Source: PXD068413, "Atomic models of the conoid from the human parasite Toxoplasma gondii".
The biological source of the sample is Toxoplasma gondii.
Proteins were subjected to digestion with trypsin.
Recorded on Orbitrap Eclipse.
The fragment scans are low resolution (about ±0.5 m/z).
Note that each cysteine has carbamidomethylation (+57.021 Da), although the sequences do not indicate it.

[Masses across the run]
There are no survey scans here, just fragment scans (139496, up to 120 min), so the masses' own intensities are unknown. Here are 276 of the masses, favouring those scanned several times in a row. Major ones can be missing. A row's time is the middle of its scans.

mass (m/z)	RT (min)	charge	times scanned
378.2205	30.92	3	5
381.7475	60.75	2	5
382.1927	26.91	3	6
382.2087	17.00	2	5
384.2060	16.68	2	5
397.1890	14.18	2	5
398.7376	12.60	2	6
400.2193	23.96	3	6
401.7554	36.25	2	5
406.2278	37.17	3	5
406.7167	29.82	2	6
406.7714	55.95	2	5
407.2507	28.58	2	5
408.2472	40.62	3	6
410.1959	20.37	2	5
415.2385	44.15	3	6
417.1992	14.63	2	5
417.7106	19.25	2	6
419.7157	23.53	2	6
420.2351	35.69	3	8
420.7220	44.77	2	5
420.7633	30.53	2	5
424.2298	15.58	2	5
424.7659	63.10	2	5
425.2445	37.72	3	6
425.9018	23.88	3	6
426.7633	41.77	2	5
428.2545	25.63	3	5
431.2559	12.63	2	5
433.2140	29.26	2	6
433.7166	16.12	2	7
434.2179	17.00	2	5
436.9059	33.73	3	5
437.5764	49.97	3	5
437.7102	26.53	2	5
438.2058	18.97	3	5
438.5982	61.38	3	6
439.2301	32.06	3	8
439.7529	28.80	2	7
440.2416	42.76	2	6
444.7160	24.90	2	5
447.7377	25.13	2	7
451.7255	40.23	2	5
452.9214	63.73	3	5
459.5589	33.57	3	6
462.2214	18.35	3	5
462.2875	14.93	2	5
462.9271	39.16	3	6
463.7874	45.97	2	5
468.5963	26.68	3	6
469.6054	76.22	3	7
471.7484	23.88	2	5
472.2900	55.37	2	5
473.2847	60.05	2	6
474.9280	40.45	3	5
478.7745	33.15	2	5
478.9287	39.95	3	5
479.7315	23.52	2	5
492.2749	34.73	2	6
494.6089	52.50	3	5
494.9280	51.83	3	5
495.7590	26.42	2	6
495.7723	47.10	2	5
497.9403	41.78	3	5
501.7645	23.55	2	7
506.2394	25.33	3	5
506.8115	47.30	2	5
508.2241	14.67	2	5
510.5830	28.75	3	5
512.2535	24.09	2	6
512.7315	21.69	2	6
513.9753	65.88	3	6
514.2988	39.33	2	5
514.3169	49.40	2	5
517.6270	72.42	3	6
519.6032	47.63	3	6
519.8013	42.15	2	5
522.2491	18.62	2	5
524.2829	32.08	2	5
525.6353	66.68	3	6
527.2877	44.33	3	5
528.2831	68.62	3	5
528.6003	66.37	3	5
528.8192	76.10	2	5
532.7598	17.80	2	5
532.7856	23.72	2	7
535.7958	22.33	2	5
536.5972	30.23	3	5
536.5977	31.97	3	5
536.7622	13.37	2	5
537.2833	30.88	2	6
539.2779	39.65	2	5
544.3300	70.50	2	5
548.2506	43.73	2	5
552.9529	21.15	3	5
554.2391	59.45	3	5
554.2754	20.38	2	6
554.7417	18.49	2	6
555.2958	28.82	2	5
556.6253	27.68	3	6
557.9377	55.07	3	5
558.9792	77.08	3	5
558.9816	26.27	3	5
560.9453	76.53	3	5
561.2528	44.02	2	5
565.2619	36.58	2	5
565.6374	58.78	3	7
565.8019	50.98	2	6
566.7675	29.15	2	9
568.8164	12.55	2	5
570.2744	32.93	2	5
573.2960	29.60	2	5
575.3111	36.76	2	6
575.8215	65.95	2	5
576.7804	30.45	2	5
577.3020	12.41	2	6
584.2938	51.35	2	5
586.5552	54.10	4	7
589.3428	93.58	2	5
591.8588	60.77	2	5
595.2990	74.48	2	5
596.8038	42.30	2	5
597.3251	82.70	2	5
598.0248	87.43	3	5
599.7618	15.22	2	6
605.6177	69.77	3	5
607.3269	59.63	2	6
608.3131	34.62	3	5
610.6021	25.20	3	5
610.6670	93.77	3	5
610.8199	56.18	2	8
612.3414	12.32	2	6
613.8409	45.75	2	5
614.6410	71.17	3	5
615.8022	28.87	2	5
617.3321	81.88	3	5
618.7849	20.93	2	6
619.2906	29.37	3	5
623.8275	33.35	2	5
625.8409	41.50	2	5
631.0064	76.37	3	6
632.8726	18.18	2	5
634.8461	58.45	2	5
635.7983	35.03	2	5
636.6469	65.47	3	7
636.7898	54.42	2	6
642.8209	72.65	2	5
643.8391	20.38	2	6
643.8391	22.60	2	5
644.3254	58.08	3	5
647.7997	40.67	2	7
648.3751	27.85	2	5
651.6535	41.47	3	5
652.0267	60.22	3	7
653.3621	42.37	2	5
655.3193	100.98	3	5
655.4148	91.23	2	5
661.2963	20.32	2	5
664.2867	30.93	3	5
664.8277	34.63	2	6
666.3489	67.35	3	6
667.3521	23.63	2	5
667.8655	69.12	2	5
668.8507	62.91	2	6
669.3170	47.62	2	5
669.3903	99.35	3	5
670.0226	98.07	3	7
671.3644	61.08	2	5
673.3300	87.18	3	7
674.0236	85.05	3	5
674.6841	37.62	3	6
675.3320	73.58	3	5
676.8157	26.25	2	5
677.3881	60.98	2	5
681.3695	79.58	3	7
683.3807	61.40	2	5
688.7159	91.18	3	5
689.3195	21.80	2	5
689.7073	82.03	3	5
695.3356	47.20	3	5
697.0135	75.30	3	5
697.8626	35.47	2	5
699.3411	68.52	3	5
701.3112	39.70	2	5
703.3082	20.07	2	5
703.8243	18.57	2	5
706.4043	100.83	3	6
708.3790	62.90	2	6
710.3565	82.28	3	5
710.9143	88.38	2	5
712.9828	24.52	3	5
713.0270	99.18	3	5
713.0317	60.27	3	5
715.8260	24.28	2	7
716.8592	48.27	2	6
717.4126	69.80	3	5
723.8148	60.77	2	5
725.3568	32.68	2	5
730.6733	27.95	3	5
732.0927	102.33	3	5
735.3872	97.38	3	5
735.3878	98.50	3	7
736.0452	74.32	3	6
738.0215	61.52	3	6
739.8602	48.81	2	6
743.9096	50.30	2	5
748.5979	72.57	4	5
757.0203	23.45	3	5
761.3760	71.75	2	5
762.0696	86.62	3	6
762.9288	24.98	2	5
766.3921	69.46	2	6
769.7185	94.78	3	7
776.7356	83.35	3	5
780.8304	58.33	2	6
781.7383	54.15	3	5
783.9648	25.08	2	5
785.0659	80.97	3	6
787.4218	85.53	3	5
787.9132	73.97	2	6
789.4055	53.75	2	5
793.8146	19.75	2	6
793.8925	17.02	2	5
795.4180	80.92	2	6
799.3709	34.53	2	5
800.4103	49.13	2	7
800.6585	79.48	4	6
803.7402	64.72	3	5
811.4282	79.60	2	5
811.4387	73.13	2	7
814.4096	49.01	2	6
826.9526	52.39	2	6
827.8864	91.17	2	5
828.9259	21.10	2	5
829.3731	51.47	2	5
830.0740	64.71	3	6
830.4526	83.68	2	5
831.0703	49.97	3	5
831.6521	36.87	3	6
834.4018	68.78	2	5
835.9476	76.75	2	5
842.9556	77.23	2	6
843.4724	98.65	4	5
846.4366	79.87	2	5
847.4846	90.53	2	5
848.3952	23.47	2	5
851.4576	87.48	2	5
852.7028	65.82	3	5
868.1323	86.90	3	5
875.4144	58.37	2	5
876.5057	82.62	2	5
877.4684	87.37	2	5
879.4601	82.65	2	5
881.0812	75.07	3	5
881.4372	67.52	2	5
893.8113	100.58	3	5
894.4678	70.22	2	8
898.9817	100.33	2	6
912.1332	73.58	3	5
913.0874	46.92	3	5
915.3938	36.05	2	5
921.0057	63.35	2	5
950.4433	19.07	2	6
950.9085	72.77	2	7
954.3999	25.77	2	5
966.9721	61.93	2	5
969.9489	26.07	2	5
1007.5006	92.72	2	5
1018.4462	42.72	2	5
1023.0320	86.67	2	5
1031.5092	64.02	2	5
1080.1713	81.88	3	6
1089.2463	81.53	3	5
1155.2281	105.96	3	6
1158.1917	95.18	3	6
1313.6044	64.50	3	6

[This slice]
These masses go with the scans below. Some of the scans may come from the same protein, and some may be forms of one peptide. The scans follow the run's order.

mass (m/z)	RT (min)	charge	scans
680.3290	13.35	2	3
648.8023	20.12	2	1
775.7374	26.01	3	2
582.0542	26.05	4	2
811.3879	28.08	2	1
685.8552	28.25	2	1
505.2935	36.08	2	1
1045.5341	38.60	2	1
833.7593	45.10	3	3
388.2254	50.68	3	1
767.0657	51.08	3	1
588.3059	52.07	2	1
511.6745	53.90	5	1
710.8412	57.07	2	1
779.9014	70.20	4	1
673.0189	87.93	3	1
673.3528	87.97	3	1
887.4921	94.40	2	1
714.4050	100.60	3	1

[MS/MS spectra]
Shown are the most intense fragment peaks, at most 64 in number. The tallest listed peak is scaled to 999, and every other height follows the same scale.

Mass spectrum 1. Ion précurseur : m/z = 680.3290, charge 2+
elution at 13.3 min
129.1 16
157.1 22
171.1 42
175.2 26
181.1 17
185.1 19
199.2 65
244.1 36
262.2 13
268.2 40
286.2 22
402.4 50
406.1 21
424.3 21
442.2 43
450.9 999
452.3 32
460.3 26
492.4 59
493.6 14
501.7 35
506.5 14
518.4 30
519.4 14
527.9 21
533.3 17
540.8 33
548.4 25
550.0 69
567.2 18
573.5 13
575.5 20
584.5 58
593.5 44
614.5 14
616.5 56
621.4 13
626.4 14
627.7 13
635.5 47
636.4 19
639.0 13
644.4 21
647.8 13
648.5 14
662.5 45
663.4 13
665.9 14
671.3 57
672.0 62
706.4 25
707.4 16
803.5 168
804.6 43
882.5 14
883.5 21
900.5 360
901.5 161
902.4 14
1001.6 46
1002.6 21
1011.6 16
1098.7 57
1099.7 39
Best hit: SSSPTPPASTASNR
Confidence in the match: high, 99%
Fragment matches:
- b3-H2O, 244.1
- y8^2, 402.4
- y9^2, 450.9
- b5, 460.3
- y5, 548.4
- y11^2, 550.0
- y6, 635.5
- y7, 706.4
- y8, 803.5
- y8 13C, 804.6
- y9-NH3, 883.5
- y9, 900.5
- y9 13C, 901.5
- y10, 1001.6
- y10 13C, 1002.6
- y11, 1098.7
- y11 13C, 1099.7

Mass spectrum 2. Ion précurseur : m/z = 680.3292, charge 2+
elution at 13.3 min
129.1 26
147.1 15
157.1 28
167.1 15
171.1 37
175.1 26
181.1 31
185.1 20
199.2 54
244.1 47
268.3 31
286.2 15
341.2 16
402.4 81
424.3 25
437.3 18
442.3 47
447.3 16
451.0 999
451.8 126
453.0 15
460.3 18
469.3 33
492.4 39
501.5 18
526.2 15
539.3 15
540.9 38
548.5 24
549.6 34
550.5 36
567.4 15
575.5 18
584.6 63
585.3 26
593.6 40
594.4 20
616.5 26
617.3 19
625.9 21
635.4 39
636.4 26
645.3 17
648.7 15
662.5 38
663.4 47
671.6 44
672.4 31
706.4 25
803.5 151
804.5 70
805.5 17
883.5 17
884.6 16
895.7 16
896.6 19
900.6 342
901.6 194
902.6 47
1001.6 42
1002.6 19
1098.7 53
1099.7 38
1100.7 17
Same precursor as scan 1 and at about the same time. Recurring here: that scan's y6, y7, y8, y8^2, y9, y9^2, y10 and y11.
Best hit: SSSPTPPASTASNR
Confidence in the match: high, 99%
Fragment matches:
- b2-H2O, 157.1
- b3-H2O, 244.1
- y8^2, 402.4
- b5-H2O, 442.3
- y9^2, 451.0
- y5, 548.5
- y12^2, 593.6
- y6, 635.4
- precursor-H2O^2, 671.6
- y7, 706.4
- y8, 803.5
- y8 13C, 804.5
- y9, 900.6
- y9 13C, 901.6
- y10, 1001.6
- y10 13C, 1002.6
- y11, 1098.7
- y11 13C, 1099.7

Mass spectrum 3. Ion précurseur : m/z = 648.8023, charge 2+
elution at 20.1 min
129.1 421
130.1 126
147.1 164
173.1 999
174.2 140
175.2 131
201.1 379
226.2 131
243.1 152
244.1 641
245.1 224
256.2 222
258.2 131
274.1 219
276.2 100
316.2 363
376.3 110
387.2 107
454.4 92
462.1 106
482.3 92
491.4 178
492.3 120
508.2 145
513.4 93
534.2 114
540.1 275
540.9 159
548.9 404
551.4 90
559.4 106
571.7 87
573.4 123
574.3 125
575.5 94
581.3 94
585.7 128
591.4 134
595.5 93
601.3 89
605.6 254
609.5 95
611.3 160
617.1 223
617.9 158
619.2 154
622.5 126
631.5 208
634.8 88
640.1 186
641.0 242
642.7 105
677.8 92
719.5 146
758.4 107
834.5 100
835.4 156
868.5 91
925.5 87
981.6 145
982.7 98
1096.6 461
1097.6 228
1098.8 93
Best hit: SLDFDKEGEEK
Confidence in the match: high, 99%
Fragment matches:
- y1-H2O, 129.1
- y1, 147.1
- a2, 173.1
- b2, 201.1
- y2-H2O, 258.2
- y2, 276.2
- b3, 316.2
- y3-H2O, 387.2
- y4, 462.1
- y8^2, 491.4
- y9^2, 548.9
- y5, 591.4
- precursor-H2O^2, 640.1
- y6, 719.5
- y7, 834.5
- b7, 835.4
- y8, 981.6
- y8 13C, 982.7
- y9, 1096.6
- y9 13C, 1097.6

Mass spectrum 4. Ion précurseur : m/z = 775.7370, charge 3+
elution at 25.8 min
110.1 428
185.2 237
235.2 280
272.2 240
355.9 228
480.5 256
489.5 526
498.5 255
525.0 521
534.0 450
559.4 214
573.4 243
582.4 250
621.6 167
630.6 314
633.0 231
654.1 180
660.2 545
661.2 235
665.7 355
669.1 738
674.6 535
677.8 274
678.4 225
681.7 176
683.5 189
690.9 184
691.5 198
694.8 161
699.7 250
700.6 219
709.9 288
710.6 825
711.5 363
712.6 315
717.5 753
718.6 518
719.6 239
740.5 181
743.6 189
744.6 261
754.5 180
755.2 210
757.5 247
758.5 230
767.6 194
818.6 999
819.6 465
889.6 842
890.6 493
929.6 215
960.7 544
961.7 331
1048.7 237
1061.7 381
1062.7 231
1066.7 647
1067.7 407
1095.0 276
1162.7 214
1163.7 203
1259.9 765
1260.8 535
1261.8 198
Best hit: HPPLHQPSTAPTTAATGTSTVPR
Confidence in the match: high, 99%
Fragment matches:
- imm. H, 110.1
- b2, 235.2
- y2, 272.2
- b6^2, 355.9
- b9^2, 498.5
- b10^2, 534.0
- y5, 559.4
- b5 or b11^2, 582.4
- y13-H2O^2, 621.6
- y13^2, 630.6
- b12^2, 633.0
- y20^3 or y14^2, 665.7
- b13-H2O^2, 674.6
- b13^2, 683.5
- b6, 710.6
- b6 13C, 711.5
- y7, 717.5
- b15^2, 754.5
- y8, 818.6
- y8 13C, 819.6
- y9, 889.6
- y9 13C, 890.6
- y10, 960.7
- y10 13C, 961.7
- b10-H2O, 1048.7
- y11, 1061.7
- y11 13C, 1062.7
- b10, 1066.7
- b10 13C, 1067.7
- y22^2, 1095.0
- y12, 1162.7
- y13, 1259.9
- y13 13C, 1260.8

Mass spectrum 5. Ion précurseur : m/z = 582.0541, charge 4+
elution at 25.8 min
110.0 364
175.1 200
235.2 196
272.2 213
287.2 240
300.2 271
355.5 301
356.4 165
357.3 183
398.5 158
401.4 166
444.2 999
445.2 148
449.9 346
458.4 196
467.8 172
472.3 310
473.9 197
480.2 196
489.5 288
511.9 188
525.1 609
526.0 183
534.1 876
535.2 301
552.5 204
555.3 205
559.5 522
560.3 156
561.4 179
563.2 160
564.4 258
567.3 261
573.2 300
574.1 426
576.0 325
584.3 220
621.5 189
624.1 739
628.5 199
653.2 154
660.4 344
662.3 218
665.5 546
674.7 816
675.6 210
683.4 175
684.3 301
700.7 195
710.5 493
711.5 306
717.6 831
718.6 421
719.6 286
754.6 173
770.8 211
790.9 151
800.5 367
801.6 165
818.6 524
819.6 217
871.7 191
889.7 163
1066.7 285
Same neutral mass as scan 4, at another charge and at about the same time. The peaks in common include scan 4's b10^2, b13^2, b15^2, y2, y5, y7, y8 and y9.
Best hit: HPPLHQPSTAPTTAATGTSTVPR
Confidence in the match: high, 99%
Fragment matches:
- y1, 175.1
- b2, 235.2
- y2, 272.2
- y4, 472.3
- b10^2, 534.1
- y5, 559.5
- y5 13C, 560.3
- b5-H2O, 564.4
- b12-H2O^2, 624.1
- y6, 660.4
- y20^3 or y14^2, 665.5
- b13^2, 683.4
- b6, 710.5
- y7, 717.6
- y7 13C, 718.6
- b15^2, 754.6
- y8, 818.6
- y8 13C, 819.6
- y9, 889.7
- b10, 1066.7

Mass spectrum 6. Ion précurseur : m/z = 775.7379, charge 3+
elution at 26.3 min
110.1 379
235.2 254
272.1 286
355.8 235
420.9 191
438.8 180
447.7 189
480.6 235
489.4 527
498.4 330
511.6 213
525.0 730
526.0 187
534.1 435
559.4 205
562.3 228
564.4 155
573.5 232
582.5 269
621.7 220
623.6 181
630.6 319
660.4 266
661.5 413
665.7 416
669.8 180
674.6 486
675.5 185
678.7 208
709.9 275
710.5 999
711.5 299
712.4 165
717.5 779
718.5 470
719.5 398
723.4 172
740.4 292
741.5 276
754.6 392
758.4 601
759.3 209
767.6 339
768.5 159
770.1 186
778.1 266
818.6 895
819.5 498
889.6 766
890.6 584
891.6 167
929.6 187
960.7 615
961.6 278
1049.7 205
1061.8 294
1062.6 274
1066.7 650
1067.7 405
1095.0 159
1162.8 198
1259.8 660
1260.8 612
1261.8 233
Same precursor as scan 4. The peaks in common include that scan's y8, y9, y10, y11, y12, y13, y13^2 and y22^2.
Best hit: HPPLHQPSTAPTTAATGTSTVPR
Confidence in the match: high, 99%
Fragment matches:
- imm. H, 110.1
- b2, 235.2
- b6^2, 355.8
- b9^2, 498.4
- b10^2, 534.1
- y5, 559.4
- b5-H2O, 564.4
- b5 or b11^2, 582.5
- y13^2, 630.6
- y6, 660.4
- y20^3 or y14^2, 665.7
- b13-H2O^2, 674.6
- b6, 710.5
- b6 13C, 711.5
- y7, 717.5
- y7 13C, 718.5
- b15^2, 754.6
- precursor-H2O^3, 770.1
- y8, 818.6
- y8 13C, 819.5
- y9, 889.6
- y10, 960.7
- y10 13C, 961.6
- b10-NH3, 1049.7
- y11, 1061.8
- b10, 1066.7
- b10 13C, 1067.7
- y22^2, 1095.0
- y12, 1162.8
- y13, 1259.8
- y13 13C, 1260.8

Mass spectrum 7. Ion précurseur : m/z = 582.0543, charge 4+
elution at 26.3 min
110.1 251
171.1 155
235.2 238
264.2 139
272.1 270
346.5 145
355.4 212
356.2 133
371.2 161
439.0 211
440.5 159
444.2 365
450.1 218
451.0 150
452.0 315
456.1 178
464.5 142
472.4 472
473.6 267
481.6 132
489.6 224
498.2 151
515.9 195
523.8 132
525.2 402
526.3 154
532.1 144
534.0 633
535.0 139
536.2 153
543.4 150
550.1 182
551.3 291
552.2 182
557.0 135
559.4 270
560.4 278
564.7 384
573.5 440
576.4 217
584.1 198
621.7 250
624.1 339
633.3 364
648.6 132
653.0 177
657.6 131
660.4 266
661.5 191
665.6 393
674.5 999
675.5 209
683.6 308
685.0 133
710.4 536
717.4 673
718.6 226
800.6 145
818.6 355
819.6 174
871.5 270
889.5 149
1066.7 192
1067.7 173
The same precursor as scan 5. The peaks in common include scan 5's b13^2, y2, y4, y5, y6, y7, y8 and y9.
Best hit: HPPLHQPSTAPTTAATGTSTVPR
Confidence in the match: high, 99%
Fragment matches:
- imm. H, 110.1
- b2, 235.2
- y2, 272.1
- y3, 371.2
- y4, 472.4
- b10^2, 534.0
- y5, 559.4
- b12-H2O^2, 624.1
- y6, 660.4
- y20^3 or y14^2, 665.6
- b13-H2O^2, 674.5
- b13^2, 683.6
- b6, 710.4
- y7, 717.4
- y7 13C, 718.6
- y8, 818.6
- y8 13C, 819.6
- y9-H2O, 871.5
- y9, 889.5
- b10, 1066.7

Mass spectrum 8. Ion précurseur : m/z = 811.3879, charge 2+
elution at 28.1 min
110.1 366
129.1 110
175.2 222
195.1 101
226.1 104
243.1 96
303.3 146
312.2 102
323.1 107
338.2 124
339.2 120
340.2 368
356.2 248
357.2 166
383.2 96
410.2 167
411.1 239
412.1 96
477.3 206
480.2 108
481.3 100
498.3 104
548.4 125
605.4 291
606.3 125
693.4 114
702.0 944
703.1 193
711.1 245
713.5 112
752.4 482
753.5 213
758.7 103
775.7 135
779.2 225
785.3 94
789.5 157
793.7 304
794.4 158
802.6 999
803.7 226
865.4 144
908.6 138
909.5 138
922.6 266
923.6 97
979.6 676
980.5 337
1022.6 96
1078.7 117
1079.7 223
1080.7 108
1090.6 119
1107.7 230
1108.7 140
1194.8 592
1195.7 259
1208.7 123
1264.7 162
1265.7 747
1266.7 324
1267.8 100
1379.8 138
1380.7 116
Best hit: QNNASQGGIFGAGGTSR
Confidence in the match: high, 99%
Fragment matches:
- y1, 175.2
- b2-NH3, 226.1
- b2, 243.1
- b3-NH3, 340.2
- b3, 357.2
- b4-H2O, 410.2
- b4-NH3, 411.1
- y5, 477.3
- b5-NH3, 498.3
- y6, 548.4
- y7, 605.4
- y7 13C, 606.3
- y8, 752.4
- y8 13C, 753.5
- precursor-H2O^2, 802.6
- y9, 865.4
- y10, 922.6
- y10 13C, 923.6
- y11, 979.6
- y11 13C, 980.5
- y12-NH3, 1090.6
- y12, 1107.7
- y12 13C, 1108.7
- y13, 1194.8
- y13 13C, 1195.7
- y14, 1265.7
- y14 13C, 1266.7
- y15, 1379.8
- y15 13C, 1380.7

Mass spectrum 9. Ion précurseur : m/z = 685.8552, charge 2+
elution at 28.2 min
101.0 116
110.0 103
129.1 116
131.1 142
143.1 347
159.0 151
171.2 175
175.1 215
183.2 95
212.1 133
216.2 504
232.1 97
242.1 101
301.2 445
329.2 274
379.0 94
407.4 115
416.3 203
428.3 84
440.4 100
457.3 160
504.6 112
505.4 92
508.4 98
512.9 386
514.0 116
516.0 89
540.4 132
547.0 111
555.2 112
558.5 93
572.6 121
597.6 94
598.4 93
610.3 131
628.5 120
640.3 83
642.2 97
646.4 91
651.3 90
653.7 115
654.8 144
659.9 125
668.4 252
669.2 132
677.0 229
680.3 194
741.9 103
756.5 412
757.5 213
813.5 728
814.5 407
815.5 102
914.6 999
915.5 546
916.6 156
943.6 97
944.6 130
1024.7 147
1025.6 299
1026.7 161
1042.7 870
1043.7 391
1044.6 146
Best hit: SAGIQTGPNEGALR
Confidence in the match: high, 99%
Fragment matches:
- a2, 131.1
- b2, 159.0
- y1, 175.1
- b3, 216.2
- a4, 301.2
- b4, 329.2
- y7^2, 379.0
- y8^2, 407.4
- y4, 416.3
- b5-NH3, 440.4
- b5, 457.3
- b6-H2O, 540.4
- b6, 558.5
- precursor-H2O^2, 677.0
- y7, 756.5
- y7 13C, 757.5
- y8, 813.5
- y8 13C, 814.5
- y9, 914.6
- y9 13C, 915.5
- y10, 1042.7
- y10 13C, 1043.7

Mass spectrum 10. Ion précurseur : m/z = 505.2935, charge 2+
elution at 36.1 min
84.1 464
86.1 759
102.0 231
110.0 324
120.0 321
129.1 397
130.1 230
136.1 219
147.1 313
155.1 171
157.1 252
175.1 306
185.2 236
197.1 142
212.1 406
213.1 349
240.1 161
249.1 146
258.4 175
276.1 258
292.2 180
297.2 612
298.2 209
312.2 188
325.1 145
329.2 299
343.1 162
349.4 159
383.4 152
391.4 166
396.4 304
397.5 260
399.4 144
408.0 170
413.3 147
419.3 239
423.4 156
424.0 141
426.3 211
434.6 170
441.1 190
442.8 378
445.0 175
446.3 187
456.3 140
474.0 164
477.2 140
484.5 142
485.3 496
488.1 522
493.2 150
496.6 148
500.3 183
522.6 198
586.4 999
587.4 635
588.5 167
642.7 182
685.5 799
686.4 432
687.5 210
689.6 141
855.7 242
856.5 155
Best hit: GPGLVTGVPGR
Confidence in the match: high, 99%
Fragment matches:
- imm. L/I, 86.1
- b2, 155.1
- y1-H2O, 157.1
- y1, 175.1
- b3, 212.1
- y3-NH3, 312.2
- b4, 325.1
- y3, 329.2
- y5, 485.3
- precursor-H2O^2, 496.6
- y6, 586.4
- y7, 685.5
- y7 13C, 686.4
- y9, 855.7
- y9 13C, 856.5

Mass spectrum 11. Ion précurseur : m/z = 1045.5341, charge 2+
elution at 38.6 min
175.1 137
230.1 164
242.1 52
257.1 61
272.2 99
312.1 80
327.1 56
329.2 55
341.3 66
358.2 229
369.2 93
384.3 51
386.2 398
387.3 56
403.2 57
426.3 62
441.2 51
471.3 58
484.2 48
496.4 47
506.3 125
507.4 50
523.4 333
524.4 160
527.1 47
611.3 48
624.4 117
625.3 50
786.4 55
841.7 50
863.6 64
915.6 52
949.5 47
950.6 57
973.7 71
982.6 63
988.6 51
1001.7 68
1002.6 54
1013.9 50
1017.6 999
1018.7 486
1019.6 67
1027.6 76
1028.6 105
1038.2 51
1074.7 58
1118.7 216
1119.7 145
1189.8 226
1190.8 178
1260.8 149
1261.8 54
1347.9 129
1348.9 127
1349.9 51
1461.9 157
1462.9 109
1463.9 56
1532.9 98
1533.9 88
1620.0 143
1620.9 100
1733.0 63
Best hit: TQQLSANSAATPGPAATPPGPR
Confidence in the match: high, 99%
Fragment matches:
- y1, 175.1
- b2, 230.1
- y2, 272.2
- y3-NH3, 312.1
- y3, 329.2
- b3-NH3, 341.3
- b3, 358.2
- y4, 426.3
- b4, 471.3
- y5-NH3, 506.3
- y5-NH3 13C, 507.4
- y5, 523.4
- b6-H2O, 611.3
- y6, 624.4
- y6 13C, 625.3
- y9, 863.6
- y11, 1017.6
- y11 13C, 1018.7
- y12, 1118.7
- y12 13C, 1119.7
- y13, 1189.8
- y13 13C, 1190.8
- y14, 1260.8
- y14 13C, 1261.8
- y15, 1347.9
- y15 13C, 1348.9
- y16, 1461.9
- y16 13C, 1462.9
- y17, 1532.9
- y17 13C, 1533.9
- y18, 1620.0
- y18 13C, 1620.9
- y19, 1733.0

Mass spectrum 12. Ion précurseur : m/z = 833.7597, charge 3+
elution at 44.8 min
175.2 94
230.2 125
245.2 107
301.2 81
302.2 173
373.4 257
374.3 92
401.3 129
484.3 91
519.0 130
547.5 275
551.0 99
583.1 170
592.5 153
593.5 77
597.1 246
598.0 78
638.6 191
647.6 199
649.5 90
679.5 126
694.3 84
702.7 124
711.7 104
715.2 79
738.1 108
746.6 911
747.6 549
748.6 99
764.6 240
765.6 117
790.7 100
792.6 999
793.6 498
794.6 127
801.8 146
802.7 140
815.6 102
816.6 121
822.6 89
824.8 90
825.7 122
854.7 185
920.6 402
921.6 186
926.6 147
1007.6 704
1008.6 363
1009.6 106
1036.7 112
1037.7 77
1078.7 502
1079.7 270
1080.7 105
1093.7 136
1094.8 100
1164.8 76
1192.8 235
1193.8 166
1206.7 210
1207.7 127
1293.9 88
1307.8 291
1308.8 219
Best hit: RPPAAVSLPM[Oxidation]GVTQASSSPSSASAAR
Confidence in the match: high, 99%
Fragment matches:
- y1, 175.2
- b10^2, 519.0
- b11^2, 547.5
- b6, 592.5
- b6 13C, 593.5
- b12^2, 597.1
- b13-H2O^2, 638.6
- b13^2, 647.6
- y7, 649.5
- b7, 679.5
- b14-H2O^2, 702.7
- b14^2, 711.7
- b15-H2O^2, 738.1
- y8, 746.6
- y8 13C, 747.6
- a8, 764.6
- b16^2, 790.7
- b8, 792.6
- b8 13C, 793.6
- y9-NH3, 816.6
- y18^2, 854.7
- y10, 920.6
- y10 13C, 921.6
- y11, 1007.6
- y11 13C, 1008.6
- b10, 1036.7
- b10 13C, 1037.7
- y12, 1078.7
- y12 13C, 1079.7
- b11, 1093.7
- b11 13C, 1094.8
- a12, 1164.8
- b12, 1192.8
- b12 13C, 1193.8
- y13, 1206.7
- y13 13C, 1207.7
- b13, 1293.9
- y14, 1307.8
- y14 13C, 1308.8

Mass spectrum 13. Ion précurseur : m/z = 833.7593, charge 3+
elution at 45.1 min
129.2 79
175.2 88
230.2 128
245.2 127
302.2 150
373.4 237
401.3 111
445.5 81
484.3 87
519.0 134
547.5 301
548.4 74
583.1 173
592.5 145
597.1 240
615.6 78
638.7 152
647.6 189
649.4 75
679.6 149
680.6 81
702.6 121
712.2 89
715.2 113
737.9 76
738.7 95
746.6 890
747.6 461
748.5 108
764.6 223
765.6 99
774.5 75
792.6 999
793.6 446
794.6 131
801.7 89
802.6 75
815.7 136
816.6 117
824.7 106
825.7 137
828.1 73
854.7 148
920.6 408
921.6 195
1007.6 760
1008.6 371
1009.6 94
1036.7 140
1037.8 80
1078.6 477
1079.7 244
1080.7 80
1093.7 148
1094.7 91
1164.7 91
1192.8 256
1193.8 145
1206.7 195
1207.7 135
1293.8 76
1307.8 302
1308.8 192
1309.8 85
The same precursor as scan 12 and at about the same time. Recurring here: that scan's y7, y8, y10, y11, y12, y13, y14 and y18^2.
Best hit: RPPAAVSLPM[Oxidation]GVTQASSSPSSASAAR
Confidence in the match: high, 99%
Fragment matches:
- a1, 129.2
- y1, 175.2
- b9^2, 445.5
- b10^2, 519.0
- b11^2, 547.5
- b6, 592.5
- b12^2, 597.1
- b13-H2O^2, 638.7
- b13^2, 647.6
- y7, 649.4
- b7, 679.6
- b7 13C, 680.6
- b14-H2O^2, 702.6
- b15-H2O^2, 737.9
- y8, 746.6
- y8 13C, 747.6
- a8, 764.6
- b8-H2O, 774.5
- b8, 792.6
- b8 13C, 793.6
- precursor-H2O^3, 828.1
- y18^2, 854.7
- y10, 920.6
- y10 13C, 921.6
- y11, 1007.6
- y11 13C, 1008.6
- b10, 1036.7
- b10 13C, 1037.8
- y12, 1078.6
- y12 13C, 1079.7
- b11, 1093.7
- b11 13C, 1094.7
- b12, 1192.8
- b12 13C, 1193.8
- y13, 1206.7
- y13 13C, 1207.7
- b13, 1293.8
- y14, 1307.8
- y14 13C, 1308.8

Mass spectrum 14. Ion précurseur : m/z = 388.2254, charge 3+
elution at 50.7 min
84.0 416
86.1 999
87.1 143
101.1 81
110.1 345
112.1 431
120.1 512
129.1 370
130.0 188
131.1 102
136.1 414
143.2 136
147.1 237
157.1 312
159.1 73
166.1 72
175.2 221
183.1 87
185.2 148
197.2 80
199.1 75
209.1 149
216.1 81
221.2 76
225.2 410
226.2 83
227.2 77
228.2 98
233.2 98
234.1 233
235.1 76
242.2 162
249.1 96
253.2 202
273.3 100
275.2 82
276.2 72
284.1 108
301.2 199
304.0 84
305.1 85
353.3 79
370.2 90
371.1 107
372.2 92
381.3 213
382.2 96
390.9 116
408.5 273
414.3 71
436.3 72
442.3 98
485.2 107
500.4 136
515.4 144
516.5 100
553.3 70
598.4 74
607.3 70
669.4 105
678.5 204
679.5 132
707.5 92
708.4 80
Best hit: ALYHALIFSK
Confidence in the match: high, 99%
Fragment matches:
- imm. L/I, 86.1
- imm. H, 110.1
- imm. F, 120.1
- y1-H2O, 129.1
- imm. Y, 136.1
- y1, 147.1
- a2, 157.1
- b2, 185.2
- y2-H2O, 216.1
- y2, 234.1
- y3, 381.3
- y7^2, 408.5
- b4, 485.2
- y5, 607.3
- b6, 669.4
- y6, 678.5

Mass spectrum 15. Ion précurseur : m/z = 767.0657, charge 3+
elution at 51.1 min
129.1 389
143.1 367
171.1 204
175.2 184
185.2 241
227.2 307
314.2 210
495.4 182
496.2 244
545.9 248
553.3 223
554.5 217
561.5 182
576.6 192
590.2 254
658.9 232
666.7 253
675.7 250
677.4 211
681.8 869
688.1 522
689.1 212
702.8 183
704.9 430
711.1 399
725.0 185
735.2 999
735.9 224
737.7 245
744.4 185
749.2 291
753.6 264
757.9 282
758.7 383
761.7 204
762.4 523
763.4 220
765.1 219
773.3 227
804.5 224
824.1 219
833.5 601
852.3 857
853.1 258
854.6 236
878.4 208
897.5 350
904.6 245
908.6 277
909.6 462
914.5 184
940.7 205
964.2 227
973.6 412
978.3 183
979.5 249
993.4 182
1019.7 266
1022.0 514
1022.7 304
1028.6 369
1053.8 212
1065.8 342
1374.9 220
Best hit: GISPELGTGLPHSGVGSSIGPHSR
Confidence in the match: high, 99%
Fragment matches:
- a2, 143.1
- b2, 171.1
- y1, 175.2
- y4, 496.2
- y5, 553.3
- y6, 666.7
- y21^3, 681.8
- y14^2, 688.1
- y15^2, 744.4
- y7, 753.6
- y16^2, 773.3
- y18^2, 852.3
- y9, 897.5
- y19^2, 908.6
- y20-H2O^2, 964.2
- b22^2, 1019.7
- y21^2, 1022.0
- y11, 1053.8
- y14, 1374.9

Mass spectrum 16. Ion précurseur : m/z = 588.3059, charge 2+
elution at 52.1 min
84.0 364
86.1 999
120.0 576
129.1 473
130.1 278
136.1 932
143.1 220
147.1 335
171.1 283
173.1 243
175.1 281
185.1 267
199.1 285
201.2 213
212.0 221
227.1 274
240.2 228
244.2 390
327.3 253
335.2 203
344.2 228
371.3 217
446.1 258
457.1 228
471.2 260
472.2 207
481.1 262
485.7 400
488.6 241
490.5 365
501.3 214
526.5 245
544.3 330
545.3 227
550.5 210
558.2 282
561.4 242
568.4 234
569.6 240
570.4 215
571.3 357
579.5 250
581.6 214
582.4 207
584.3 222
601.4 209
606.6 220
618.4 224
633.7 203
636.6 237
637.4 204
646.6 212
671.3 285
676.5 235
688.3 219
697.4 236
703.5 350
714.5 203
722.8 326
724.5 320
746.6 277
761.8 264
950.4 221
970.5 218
Best hit: KDGEKGASEVR
Confidence in the match: medium, 65%
Fragment matches:
- y1, 175.1
- b2-NH3, 227.1
- b2, 244.2
- y4, 490.5
- b5, 558.2
- y5, 561.4
- precursor-H2O^2, 579.5
- y6, 618.4
- y7, 746.6

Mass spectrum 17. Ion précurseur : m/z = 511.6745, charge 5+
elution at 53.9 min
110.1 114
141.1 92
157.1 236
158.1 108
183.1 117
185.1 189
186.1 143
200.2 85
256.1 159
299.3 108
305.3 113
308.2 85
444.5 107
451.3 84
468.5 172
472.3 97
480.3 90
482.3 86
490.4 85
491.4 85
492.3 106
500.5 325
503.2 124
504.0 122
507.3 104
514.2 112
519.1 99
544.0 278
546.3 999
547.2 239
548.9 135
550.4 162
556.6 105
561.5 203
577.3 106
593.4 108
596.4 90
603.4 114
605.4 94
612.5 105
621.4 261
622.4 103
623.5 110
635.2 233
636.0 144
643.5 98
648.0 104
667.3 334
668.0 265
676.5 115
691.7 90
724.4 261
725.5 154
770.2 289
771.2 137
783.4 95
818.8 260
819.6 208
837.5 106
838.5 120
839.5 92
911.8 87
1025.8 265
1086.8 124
Best hit: GGAGAPPLLGGAPPAFHPVSGHHSLPR
Confidence in the match: fairly high, 90%
Fragment matches:
- imm. H, 110.1
- y5^2, 305.3
- y4, 472.3
- y10^2, 544.0
- y15^3, 546.3
- b8-H2O, 603.4
- b8, 621.4
- b8 13C, 622.4
- y14^2, 770.2
- b18^2, 783.4
- y15^2, 818.8
- y10, 1086.8

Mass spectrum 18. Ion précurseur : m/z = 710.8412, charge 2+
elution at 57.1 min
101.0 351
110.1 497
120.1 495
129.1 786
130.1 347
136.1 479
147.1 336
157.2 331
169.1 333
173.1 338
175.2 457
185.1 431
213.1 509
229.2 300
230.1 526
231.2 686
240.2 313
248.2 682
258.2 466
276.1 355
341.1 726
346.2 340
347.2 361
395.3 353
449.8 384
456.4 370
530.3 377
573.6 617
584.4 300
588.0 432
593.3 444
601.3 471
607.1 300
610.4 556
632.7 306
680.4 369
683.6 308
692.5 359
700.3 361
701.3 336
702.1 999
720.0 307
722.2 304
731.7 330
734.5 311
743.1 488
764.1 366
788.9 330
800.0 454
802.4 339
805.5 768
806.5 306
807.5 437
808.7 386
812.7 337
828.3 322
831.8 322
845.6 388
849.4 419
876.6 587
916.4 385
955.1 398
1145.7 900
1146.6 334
Best hit: QFPDQPDFVAEK
Confidence in the match: high, 99%
Fragment matches:
- a1, 101.0
- imm. F, 120.1
- y1, 147.1
- a2, 248.2
- b2 or y2, 276.1
- y3, 347.2
- y10^2, 573.6
- y5, 593.3
- precursor-H2O^2, 702.1
- y7, 805.5
- y7 13C, 806.5
- b7, 828.3
- y10, 1145.7
- y10 13C, 1146.6

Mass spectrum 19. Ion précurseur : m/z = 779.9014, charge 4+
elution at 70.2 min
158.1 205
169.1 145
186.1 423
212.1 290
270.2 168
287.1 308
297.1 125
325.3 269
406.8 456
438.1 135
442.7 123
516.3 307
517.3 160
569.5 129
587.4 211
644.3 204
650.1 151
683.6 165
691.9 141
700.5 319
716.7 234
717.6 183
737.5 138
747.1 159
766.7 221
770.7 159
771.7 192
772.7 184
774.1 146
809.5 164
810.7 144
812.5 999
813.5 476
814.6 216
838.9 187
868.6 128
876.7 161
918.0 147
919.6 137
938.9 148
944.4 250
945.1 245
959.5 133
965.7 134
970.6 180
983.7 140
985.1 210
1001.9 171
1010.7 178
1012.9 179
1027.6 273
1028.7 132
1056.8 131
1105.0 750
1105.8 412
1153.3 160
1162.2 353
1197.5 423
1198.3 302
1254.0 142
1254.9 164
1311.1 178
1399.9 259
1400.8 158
Best hit: NATPNLLANPSGPHPHVPFQGSAPQAPFPR
Confidence in the match: high, 99%
Fragment matches:
- a2 or y1-NH3, 158.1
- b2-NH3, 169.1
- b2, 186.1
- b3-NH3, 270.2
- b3, 287.1
- y7^2, 406.8
- y4, 516.3
- y5, 587.4
- y13^2, 700.5
- b21^3, 716.7
- y7, 812.5
- y7 13C, 813.5
- y27^3, 944.4
- y9, 970.6
- y29^3, 1001.9
- y19^2, 1012.9
- y10, 1027.6
- y10 13C, 1028.7
- y21^2, 1105.0
- b23^2, 1153.3
- y23^2, 1197.5
- y24^2, 1254.0
- y13, 1399.9
- y13 13C, 1400.8

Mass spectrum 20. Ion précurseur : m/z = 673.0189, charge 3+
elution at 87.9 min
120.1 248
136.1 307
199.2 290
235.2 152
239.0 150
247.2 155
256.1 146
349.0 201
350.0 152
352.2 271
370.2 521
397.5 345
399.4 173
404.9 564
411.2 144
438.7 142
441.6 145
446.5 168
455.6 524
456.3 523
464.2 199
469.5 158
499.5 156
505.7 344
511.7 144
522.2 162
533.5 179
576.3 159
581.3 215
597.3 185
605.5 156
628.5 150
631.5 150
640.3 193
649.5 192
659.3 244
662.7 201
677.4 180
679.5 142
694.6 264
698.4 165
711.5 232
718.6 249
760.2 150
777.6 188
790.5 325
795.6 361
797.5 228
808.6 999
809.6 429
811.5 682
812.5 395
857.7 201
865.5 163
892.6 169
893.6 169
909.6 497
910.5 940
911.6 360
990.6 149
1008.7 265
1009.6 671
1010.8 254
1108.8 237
Best hit: DPHNPSYVVVTPDILHTL
Confidence in the match: high, 99%
Fragment matches:
- imm. Y, 136.1
- y3-H2O, 352.2
- y3, 370.2
- y7^2, 404.9
- y8^2 or b8^2, 455.6
- b4, 464.2
- b9^2, 505.7
- b11^2, 605.5
- y6 or b13^2, 711.5
- y14^2, 777.6
- y7, 808.6
- y7 13C, 809.6
- b7, 811.5
- b7 13C, 812.5
- y8, 909.6
- b8, 910.5
- b8 13C, 911.6
- y9, 1008.7
- b9, 1009.6
- b9 13C, 1010.8
- b10, 1108.8

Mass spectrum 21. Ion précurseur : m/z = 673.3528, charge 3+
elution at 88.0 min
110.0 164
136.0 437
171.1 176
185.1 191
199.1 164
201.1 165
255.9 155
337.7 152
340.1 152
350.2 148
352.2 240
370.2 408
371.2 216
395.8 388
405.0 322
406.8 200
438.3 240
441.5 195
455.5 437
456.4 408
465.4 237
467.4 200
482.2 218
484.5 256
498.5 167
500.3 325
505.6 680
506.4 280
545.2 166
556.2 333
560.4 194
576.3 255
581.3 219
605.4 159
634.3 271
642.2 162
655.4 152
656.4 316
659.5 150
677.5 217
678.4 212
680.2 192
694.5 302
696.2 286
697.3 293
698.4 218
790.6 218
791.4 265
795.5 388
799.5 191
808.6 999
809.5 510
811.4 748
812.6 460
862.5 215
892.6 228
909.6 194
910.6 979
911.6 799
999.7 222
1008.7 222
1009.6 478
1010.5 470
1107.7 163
Best hit: DPHNPSYVVVTPDILHTL selected as M+1
Confidence in the match: fairly high, 85%
Fragment matches:
- imm. Y, 136.0
- a2, 185.1
- b3, 350.2
- y3, 370.2
- y7^2, 405.0
- y8^2, 455.5
- y4-H2O, 465.4
- b9^2, 505.6
- b11^2, 605.4
- y7, 808.6
- y7 13C, 809.5
- b7, 811.4
- b7 13C, 812.6
- y8, 909.6
- b8, 910.6
- y9, 1008.7
- b9, 1009.6
- y10, 1107.7

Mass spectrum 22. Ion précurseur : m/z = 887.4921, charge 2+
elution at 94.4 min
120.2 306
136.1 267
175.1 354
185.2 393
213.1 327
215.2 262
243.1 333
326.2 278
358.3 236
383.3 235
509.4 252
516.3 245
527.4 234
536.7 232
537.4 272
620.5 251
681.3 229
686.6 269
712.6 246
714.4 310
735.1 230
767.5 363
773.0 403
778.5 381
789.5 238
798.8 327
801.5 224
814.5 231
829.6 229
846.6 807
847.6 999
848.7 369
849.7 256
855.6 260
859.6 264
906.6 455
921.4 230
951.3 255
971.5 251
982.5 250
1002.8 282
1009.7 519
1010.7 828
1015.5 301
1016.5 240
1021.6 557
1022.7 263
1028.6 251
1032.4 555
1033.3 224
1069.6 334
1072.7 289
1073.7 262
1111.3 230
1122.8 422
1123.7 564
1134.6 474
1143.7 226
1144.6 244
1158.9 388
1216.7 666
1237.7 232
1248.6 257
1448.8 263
Best hit: LVIGGSLLDGAGGFLAGEK
Confidence in the match: high, 99%
Fragment matches:
- imm. F, 120.2
- a2, 185.2
- b2, 213.1
- b3, 326.2
- b4, 383.3
- b6-H2O, 509.4
- b6, 527.4
- y8, 778.5
- y10, 906.6
- y11, 1021.6
- y11 13C, 1022.7
- y12, 1134.6
- y16, 1448.8

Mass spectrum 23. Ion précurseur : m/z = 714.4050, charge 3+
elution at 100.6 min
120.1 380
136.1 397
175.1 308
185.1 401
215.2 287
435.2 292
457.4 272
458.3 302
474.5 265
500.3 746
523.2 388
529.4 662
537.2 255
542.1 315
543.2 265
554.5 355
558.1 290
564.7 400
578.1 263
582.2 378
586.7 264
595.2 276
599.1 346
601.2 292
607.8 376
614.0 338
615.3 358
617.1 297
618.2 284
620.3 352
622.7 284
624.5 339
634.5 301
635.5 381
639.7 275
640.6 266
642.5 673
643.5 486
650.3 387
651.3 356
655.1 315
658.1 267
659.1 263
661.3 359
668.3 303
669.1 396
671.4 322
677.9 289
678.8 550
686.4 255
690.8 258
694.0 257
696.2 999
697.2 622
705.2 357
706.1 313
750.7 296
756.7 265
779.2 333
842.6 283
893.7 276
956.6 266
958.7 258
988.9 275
Best hit: LVNADGTVVVESNSLLAAIVR selected as M+1
Confidence in the match: fairly high, 90%
Fragment matches:
- y1, 175.1
- a2, 185.1
- y4, 458.3
- y5, 529.4
- y11-H2O^2, 578.1
- y11^2, 586.7
- y6-H2O, 624.5
- y6, 642.5
- b13^2, 650.3
- b7, 671.4
- y13^2, 686.4
- y8, 842.6
- y9, 956.6

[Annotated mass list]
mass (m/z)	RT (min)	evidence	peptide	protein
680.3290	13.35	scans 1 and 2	SSSPTPPASTASNR	Transmembrane protein (A0A125YGY3)
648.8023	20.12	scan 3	SLDFDKEGEEK	MIF4G domain-containing protein (S8GIF7)
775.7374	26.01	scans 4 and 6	HPPLHQPSTAPTTAATGTSTVPR	Transmembrane protein (A0A125YGY3)
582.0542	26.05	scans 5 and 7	HPPLHQPSTAPTTAATGTSTVPR	Transmembrane protein (A0A125YGY3)
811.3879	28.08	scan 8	QNNASQGGIFGAGGTSR	MIF4G domain-containing protein (S8GIF7)
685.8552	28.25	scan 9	SAGIQTGPNEGALR	Transmembrane protein (A0A125YGY3)
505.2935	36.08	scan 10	GPGLVTGVPGR	Transmembrane protein (A0A125YGY3)
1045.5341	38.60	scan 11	TQQLSANSAATPGPAATPPGPR	MIF4G domain-containing protein (S8GIF7)
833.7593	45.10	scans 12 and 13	RPPAAVSLPM[Oxidation]GVTQASSSPSSASAAR	Transmembrane protein (A0A125YGY3)
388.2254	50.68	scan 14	ALYHALIFSK	HEAT repeat-containing protein (A0A125YVL8)
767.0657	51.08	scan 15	GISPELGTGLPHSGVGSSIGPHSR	MIF4G domain-containing protein (S8GIF7)
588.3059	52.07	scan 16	KDGEKGASEVR (uncertain)	MIF4G domain-containing protein (S8GIF7), if the peptide is right
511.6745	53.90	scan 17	GGAGAPPLLGGAPPAFHPVSGHHSLPR	MIF4G domain-containing protein (S8GIF7)
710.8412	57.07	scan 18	QFPDQPDFVAEK	MIF4G domain-containing protein (S8GIF7)
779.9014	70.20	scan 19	NATPNLLANPSGPHPHVPFQGSAPQAPFPR	MIF4G domain-containing protein (S8GIF7)
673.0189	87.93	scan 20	DPHNPSYVVVTPDILHTL	Transmembrane protein (A0A125YGY3)
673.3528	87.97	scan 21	DPHNPSYVVVTPDILHTL selected as M+1	Transmembrane protein (A0A125YGY3)
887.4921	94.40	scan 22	LVIGGSLLDGAGGFLAGEK	MIF4G domain-containing protein (S8GIF7)
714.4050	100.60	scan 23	LVNADGTVVVESNSLLAAIVR selected as M+1	HEAT repeat-containing protein (A0A125YVL8)

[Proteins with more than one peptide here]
- Scans 1, 2, 4, 5, 6, 7, 9, 10, 12, 13, 20 and 21: 6 peptides of Transmembrane protein (TGME49_294980, A0A125YGY3). These scans cover residues 107-143, 158-168, 174-199, 210-223 and 253-270 of its 270 residues.
- Scans 3, 8, 11, 15, 17, 18, 19 and 22: 8 peptides of MIF4G domain-containing protein (TGME49_254940, S8GIF7). These scans cover residues 661-679, 1357-1378, 2028-2081, 3051-3067, 3193-3203, 3554-3580 and 3805-3816 of its 3822 residues. Scan 16 may belong here too.
- Scans 14 and 23: 2 peptides of HEAT repeat-containing protein (TGME49_295040, A0A125YVL8). These scans cover residues 244-253 and 499-519 of its 971 residues.